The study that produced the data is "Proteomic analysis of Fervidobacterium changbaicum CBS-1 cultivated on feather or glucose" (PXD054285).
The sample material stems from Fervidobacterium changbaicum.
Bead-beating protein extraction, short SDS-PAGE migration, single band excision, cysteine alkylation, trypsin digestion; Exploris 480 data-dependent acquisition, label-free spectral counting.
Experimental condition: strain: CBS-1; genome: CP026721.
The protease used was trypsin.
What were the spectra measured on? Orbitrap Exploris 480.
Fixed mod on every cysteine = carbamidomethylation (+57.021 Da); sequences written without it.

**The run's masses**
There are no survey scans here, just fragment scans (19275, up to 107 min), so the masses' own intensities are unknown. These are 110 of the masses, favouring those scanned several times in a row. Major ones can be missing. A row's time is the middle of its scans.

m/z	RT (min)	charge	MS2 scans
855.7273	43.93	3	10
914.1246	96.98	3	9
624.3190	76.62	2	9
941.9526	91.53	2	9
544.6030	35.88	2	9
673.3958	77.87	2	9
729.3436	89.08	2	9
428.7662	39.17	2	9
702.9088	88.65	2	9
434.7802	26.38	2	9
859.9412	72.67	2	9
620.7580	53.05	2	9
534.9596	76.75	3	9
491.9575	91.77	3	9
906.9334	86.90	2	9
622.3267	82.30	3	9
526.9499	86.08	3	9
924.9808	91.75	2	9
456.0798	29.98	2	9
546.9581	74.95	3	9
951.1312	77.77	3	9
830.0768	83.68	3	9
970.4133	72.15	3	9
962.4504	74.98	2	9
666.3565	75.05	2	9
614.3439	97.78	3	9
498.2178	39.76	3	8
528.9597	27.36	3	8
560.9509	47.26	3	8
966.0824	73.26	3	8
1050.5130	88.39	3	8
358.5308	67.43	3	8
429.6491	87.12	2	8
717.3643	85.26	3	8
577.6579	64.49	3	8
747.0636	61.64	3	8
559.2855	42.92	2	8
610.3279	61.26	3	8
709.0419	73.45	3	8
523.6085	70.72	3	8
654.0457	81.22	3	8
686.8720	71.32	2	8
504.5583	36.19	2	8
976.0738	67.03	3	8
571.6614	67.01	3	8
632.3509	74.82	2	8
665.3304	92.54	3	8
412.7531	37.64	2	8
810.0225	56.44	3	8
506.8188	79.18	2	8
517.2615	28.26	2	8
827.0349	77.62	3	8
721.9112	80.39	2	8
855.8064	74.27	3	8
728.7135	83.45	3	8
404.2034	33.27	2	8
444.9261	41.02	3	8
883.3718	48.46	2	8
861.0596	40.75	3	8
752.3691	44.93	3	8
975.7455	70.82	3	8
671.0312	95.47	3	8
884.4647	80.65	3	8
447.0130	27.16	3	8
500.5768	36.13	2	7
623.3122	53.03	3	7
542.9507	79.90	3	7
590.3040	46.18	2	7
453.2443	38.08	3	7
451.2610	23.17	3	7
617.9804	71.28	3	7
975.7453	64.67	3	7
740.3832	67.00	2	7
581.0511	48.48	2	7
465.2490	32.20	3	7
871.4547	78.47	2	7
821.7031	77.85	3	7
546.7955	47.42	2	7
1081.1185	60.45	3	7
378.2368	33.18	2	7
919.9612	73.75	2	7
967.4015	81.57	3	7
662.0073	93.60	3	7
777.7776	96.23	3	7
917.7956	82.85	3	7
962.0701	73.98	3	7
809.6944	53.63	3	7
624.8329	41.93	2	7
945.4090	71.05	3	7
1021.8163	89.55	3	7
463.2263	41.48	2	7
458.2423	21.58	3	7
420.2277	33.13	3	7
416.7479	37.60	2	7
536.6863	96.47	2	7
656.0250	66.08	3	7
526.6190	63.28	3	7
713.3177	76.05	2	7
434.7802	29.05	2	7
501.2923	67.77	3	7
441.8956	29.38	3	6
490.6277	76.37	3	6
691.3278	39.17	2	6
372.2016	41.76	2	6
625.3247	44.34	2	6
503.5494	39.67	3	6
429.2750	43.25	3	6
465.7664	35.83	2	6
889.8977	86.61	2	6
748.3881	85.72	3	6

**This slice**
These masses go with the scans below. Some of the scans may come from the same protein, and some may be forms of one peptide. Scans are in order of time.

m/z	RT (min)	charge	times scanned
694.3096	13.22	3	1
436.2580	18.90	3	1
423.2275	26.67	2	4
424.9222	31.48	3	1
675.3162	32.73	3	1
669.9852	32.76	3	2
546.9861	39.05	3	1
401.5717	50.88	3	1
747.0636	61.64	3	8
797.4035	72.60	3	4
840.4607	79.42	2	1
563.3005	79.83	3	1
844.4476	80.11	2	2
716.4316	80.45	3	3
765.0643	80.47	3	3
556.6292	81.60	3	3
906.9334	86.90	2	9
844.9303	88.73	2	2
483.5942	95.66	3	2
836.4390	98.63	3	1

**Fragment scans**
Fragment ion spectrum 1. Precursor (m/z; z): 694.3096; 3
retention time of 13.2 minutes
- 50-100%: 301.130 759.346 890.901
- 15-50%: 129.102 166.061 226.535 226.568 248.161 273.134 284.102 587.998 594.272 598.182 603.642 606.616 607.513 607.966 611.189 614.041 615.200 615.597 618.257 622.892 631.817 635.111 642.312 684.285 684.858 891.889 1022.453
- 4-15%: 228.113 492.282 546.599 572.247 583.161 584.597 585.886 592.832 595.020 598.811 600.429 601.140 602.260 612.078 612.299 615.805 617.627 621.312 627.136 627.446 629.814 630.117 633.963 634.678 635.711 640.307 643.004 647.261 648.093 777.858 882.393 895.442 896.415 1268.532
Assigned peaks:
301.130 → b2
890.901 → y15²⁺
759.346 → y6
273.134 → a2
594.272 → y15³⁺
896.415 → y7
882.393 → y15-NH3²⁺
1268.532 → y10
777.858 → y13²⁺
Best candidate: YHPETGKDEQHPETCPR [0.90]

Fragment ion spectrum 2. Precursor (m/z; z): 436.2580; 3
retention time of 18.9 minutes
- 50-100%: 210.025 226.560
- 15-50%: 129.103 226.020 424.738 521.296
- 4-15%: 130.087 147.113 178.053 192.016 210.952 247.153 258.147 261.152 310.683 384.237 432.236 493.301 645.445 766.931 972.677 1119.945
Assigned peaks:
521.296 → b4
424.738 → b7²⁺
129.103 → y1-H2O
261.152 → b4²⁺
310.683 → b5²⁺
258.147 → y2-NH3
384.237 → b3
147.113 → y1
493.301 → a4
130.087 → y1-NH3
Best candidate: RINHVVEIAQK [0.99]

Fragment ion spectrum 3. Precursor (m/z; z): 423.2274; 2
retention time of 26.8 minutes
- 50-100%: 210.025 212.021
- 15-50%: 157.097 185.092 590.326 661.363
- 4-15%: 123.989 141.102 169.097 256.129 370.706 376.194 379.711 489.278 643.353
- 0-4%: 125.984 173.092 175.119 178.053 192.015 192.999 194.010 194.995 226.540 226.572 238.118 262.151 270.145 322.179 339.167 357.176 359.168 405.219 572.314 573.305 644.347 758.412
Assigned peaks: nothing assigned
Best candidate: unknown

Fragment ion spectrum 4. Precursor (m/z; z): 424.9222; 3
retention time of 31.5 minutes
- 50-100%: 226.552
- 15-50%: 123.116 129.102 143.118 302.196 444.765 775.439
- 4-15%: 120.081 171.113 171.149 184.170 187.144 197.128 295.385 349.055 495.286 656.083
Assigned peaks:
143.118 → a2
129.102 → y1-H2O
444.765 → y9²⁺
775.439 → y8
495.286 → y10²⁺
171.113 → b2
Best candidate: AVITIGGKETVGK [0.90]

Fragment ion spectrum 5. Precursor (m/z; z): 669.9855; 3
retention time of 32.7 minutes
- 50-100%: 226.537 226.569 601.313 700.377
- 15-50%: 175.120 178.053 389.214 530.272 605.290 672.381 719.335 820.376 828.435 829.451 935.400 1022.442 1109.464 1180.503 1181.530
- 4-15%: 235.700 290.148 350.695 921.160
Assigned peaks:
700.377 → b6
601.313 → b5
1109.464 → y10
828.435 → b7
820.376 → y7
935.400 → y8
1022.442 → y9
389.214 → y3
1180.503 → y11
719.335 → y6
175.120 → y1
530.272 → b4
672.381 → a6
605.290 → y5
350.695 → b6²⁺
290.148 → y2
Best candidate: MRELAVQASSDTNTDVDR [0.99]

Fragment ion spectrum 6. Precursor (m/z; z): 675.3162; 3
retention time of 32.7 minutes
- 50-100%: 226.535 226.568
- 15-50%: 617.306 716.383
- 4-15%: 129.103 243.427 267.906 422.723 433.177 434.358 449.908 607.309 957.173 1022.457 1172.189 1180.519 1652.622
Against scan 5, this peptide measures about 15.99 Da heavier. Recurring here: that scan's y9 and y11. Moved by the same mass: that scan's b5 to 617.306, b6 to 716.383.
Assigned peaks:
617.306 → b5
716.383 → b6
1180.519 → y11
422.723 → b7²⁺
1022.457 → y9
Best candidate: M(+15.99)RELAVQASSDTNTDVDR [0.60]; or something else [0.40]

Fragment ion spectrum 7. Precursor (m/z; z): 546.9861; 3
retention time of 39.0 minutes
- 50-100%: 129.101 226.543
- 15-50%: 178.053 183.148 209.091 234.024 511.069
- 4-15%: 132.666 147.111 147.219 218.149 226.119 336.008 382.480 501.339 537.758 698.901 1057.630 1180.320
Assigned peaks:
129.101 → y1-H2O
1057.630 → y10
226.119 → b2-NH3
501.339 → y5
698.901 → y13²⁺
147.111 → y1
218.149 → y2
Best candidate: NKPIEKDVDVGILAK [0.90]

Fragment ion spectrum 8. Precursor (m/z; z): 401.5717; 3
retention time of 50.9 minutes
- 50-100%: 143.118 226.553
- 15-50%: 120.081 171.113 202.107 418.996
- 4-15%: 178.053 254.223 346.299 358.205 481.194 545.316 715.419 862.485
Assigned peaks:
143.118 → a2
120.081 → imm(F)
171.113 → b2
862.485 → y8
715.419 → b8
545.316 → b6
Best candidate: GLAVFGLGNARK [0.90]

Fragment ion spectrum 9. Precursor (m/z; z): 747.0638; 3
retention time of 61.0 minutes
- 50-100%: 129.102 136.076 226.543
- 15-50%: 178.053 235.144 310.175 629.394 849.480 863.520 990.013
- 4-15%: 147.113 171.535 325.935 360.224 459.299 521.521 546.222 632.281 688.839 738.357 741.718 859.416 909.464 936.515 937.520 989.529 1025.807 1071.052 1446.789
Assigned peaks:
136.076 → imm(Y)
129.102 → y1-H2O
235.144 → a2
310.175 → y2
863.520 → y7
147.113 → y1
632.281 → b10²⁺
688.839 → b11²⁺
738.357 → b12²⁺
Best candidate: VYKEHHPQDEIVLLDLYK [0.90]

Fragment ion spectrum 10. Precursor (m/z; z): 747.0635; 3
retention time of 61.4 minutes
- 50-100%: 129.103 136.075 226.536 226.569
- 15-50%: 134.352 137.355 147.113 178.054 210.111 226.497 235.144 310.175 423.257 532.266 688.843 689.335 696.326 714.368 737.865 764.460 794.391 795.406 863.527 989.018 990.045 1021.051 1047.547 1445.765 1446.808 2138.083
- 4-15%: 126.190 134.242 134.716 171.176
Same precursor as scan 9 and at about the same time. The peaks in common include scan 9's b11²⁺, y1, y2 and y7.
Assigned peaks:
136.075 → imm(Y)
129.103 → y1-H2O
235.144 → a2
863.527 → y7
310.175 → y2
794.391 → b6
989.018 → y16²⁺
764.460 → y6
1445.765 → y12
147.113 → y1
688.843 → b11²⁺
423.257 → y3
Best candidate: VYKEHHPQDEIVLLDLYK [0.90]

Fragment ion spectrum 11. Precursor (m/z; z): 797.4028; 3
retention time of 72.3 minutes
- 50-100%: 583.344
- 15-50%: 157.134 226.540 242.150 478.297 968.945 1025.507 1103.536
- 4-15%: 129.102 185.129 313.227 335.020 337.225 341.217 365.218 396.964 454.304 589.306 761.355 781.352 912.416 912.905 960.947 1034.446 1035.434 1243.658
Assigned peaks:
1025.507 → y19²⁺
968.945 → y18²⁺
1103.536 → y21²⁺
242.150 → b3
157.134 → a2
185.129 → b2
589.306 → y6
781.352 → y15²⁺
761.355 → y8
1034.446 → y11
912.416 → y17²⁺
1243.658 → b11
341.217 → b4
454.304 → b5
Best candidate: ALGVILFDREEIGSEGDSGAQAR [0.90]

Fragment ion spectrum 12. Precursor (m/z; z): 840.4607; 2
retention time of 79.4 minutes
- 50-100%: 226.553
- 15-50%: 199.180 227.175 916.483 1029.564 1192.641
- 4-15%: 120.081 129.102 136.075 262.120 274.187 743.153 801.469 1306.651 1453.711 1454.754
Assigned peaks:
916.483 → y8
1029.564 → y9
199.180 → a2
1192.641 → y10
227.175 → b2
1306.651 → y11
262.120 → int. FN
120.081 → imm(F)
801.469 → y7
136.075 → imm(Y)
274.187 → y2
Best candidate: IIFNYIDQNTAIVR [0.99]

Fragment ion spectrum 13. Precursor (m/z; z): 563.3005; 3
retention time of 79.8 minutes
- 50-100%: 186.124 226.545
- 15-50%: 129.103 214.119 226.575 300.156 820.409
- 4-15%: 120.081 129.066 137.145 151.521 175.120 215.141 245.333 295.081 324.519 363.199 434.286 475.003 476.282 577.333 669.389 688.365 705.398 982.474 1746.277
Assigned peaks:
186.124 → a2
214.119 → b2
300.156 → int. IGE
820.409 → y7
476.282 → y4
363.199 → y3
577.333 → y5
705.398 → y6
175.120 → y1
688.365 → y6-NH3
Best candidate: NVIGELELDQTLTSR [0.99]
From: SPFH/Band 7/PHB domain protein (CBS1_01290, A0ABX5QPZ8)

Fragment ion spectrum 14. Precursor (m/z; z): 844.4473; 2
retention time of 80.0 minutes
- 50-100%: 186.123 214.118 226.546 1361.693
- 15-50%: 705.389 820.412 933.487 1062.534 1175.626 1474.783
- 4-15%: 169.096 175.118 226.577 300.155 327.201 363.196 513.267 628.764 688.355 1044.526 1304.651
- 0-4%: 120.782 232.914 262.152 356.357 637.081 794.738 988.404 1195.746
Same neutral mass as scan 13, in a different charge state and at about the same time. Shared peaks include that scan's b2, y1, y3, y6 and y7.
Assigned peaks:
1361.693 → y12
214.118 → b2
186.123 → a2
1062.534 → y9
933.487 → y8
1175.626 → y10
1474.783 → y13
705.389 → y6
820.412 → y7
300.155 → int. IGE
327.201 → b3
513.267 → b5
363.196 → y3
1304.651 → y11
1044.526 → y9-H2O
688.355 → y6-NH3
175.118 → y1
262.152 → y2
Best candidate: NVIGELELDQTLTSR [0.99]
From: SPFH/Band 7/PHB domain protein (CBS1_01290, A0ABX5QPZ8)

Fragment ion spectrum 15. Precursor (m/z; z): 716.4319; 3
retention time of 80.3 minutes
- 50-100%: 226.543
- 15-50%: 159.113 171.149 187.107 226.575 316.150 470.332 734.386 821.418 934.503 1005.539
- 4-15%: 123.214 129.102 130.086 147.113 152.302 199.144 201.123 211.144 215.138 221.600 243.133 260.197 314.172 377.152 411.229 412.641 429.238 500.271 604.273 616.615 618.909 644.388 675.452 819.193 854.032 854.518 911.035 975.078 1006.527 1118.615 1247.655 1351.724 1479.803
Assigned peaks:
171.149 → a2
470.332 → y4
975.078 → y17²⁺
911.035 → y16²⁺
147.113 → y1
129.102 → y1-H2O
260.197 → y2
199.144 → b2
854.032 → y15²⁺
675.452 → y12²⁺
618.909 → y11²⁺
130.086 → y1-NH3
Best candidate: VVQNEEVIVIRGEVIPLIK [0.90]
From: Chemotaxis protein CheA (CBS1_00375, A0ABX5QPM3)
Apparently also in the isolation window: SVELAISSMANLAK (2+, m/z 717.39): b2 187.107, b3 316.150, b4 429.238, b5 500.271, y7 734.386, y8 821.418, y9 934.503, y10 1005.539

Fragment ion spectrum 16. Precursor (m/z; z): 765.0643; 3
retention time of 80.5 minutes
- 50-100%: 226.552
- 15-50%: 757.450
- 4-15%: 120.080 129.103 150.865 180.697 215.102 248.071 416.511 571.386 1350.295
Assigned peaks:
757.450 → y7
571.386 → y5
215.102 → b2
Best candidate: VDTEKLDTLM(+15.99)NLM(+15.99)GELVIAR [0.60]; or something else [0.40]
From: Chemotaxis protein CheA (CBS1_00375, A0ABX5QPM3), if the peptide is right

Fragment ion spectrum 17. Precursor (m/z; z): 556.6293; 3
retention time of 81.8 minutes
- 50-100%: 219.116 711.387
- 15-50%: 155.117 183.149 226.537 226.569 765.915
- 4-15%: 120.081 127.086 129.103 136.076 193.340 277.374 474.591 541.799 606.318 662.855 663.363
Assigned peaks:
711.387 → y11²⁺
219.116 → a2
606.318 → y9²⁺
541.799 → y8²⁺
663.363 → y10²⁺ iso1
662.855 → y10²⁺
120.081 → imm(F)
474.591 → y11³⁺
Best candidate: M(+15.99)VPIEFVFNRFPR [0.90]
From: Chemotaxis protein CheA (CBS1_00375, A0ABX5QPM3)

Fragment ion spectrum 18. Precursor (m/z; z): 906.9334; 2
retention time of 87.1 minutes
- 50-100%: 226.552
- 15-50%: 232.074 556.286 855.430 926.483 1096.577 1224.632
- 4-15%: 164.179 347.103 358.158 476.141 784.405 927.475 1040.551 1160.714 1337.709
Assigned peaks:
1096.577 → y10
926.483 → y8
1224.632 → y11
556.286 → y4
232.074 → b2
855.430 → y7
347.103 → b3
1337.709 → y12
476.141 → b4
784.405 → y6
358.158 → int. DEI
Best candidate: ACDEIQGIAAIDFAYR [0.99]

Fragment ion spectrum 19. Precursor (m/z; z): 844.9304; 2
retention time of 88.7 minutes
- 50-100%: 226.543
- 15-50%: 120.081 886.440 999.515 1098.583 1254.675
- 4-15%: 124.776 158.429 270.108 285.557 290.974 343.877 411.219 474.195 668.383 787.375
Assigned peaks:
999.515 → y8
1098.583 → y9
120.081 → imm(F)
886.440 → y7
1254.675 → y11
787.375 → y6
411.219 → y3
270.108 → b3-H2O
474.195 → b5-H2O
Best candidate: EGTFGVVIVDNFYTK [0.90]

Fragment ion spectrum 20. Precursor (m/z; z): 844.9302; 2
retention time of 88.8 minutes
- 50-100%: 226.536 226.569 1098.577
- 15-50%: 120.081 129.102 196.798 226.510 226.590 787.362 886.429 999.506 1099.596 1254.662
The same precursor as scan 19 and at about the same time. The peaks in common include scan 19's y6, y7, y8, y9 and y11.
Assigned peaks:
1098.577 → y9
999.506 → y8
129.102 → y1-H2O
787.362 → y6
120.081 → imm(F)
1254.662 → y11
886.429 → y7
Best candidate: EGTFGVVIVDNFYTK [0.90]

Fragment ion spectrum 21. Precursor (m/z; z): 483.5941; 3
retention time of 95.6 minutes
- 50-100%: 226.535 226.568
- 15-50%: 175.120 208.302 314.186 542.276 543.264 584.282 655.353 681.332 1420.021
Assigned peaks:
681.332 → y5
584.282 → y4
655.353 → b6
542.276 → b5
175.120 → y1
Best candidate: SGLHFIIPFFDR [0.90]
From: SPFH/Band 7/PHB domain protein (CBS1_01290, A0ABX5QPZ8)

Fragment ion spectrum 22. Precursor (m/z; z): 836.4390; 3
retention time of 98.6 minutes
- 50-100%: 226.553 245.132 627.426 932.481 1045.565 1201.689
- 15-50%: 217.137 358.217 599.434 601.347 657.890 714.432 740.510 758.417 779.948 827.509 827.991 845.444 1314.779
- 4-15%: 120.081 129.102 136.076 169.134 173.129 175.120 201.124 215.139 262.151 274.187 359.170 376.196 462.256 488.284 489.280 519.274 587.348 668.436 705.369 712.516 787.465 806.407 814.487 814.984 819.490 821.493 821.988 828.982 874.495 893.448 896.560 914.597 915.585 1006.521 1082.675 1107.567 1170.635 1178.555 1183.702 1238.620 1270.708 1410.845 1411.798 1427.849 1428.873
Assigned peaks:
893.448 → y8
129.102 → y1-H2O
1006.521 → y9
1170.635 → b12
1107.567 → y10
705.369 → y6
519.274 → y5
1238.620 → y11
462.256 → y4
668.436 → b6
806.407 → y7
Best candidate: KLEIAISAGTDAVMTLSTWGDLSK [0.90]

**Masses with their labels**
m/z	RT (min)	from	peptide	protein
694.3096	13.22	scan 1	YHPETGKDEQHPETCPR	-
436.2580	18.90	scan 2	RINHVVEIAQK	-
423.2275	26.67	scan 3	not assigned	-
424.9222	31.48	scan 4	AVITIGGKETVGK	-
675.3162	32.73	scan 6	M(+15.99)RELAVQASSDTNTDVDR (uncertain)	-
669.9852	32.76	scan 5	MRELAVQASSDTNTDVDR	-
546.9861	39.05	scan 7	NKPIEKDVDVGILAK	-
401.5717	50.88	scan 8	GLAVFGLGNARK	-
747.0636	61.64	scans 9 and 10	VYKEHHPQDEIVLLDLYK	-
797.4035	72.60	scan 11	ALGVILFDREEIGSEGDSGAQAR	-
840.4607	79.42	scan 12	IIFNYIDQNTAIVR	-
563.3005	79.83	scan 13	NVIGELELDQTLTSR	SPFH/Band 7/PHB domain protein (A0ABX5QPZ8)
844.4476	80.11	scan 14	NVIGELELDQTLTSR	SPFH/Band 7/PHB domain protein (A0ABX5QPZ8)
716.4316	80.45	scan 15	VVQNEEVIVIRGEVIPLIK	Chemotaxis protein CheA (A0ABX5QPM3)
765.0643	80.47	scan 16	VDTEKLDTLM(+15.99)NLM(+15.99)GELVIAR (uncertain)	Chemotaxis protein CheA (A0ABX5QPM3), if the peptide is right
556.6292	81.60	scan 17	M(+15.99)VPIEFVFNRFPR	Chemotaxis protein CheA (A0ABX5QPM3)
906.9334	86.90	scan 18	ACDEIQGIAAIDFAYR	-
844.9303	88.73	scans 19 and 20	EGTFGVVIVDNFYTK	-
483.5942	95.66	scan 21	SGLHFIIPFFDR	SPFH/Band 7/PHB domain protein (A0ABX5QPZ8)
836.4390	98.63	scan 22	KLEIAISAGTDAVMTLSTWGDLSK	-

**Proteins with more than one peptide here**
- Scans 13, 14 and 21: 2 peptides of SPFH/Band 7/PHB domain protein (CBS1_01290, A0ABX5QPZ8). These scans cover residues 43-54 and 117-131 of its 312 residues.
- Scans 15 and 17: 2 peptides of Chemotaxis protein CheA (CBS1_00375, A0ABX5QPM3). These scans cover residues 361-373 and 582-600 of its 680 residues. Scan 16 may belong here too.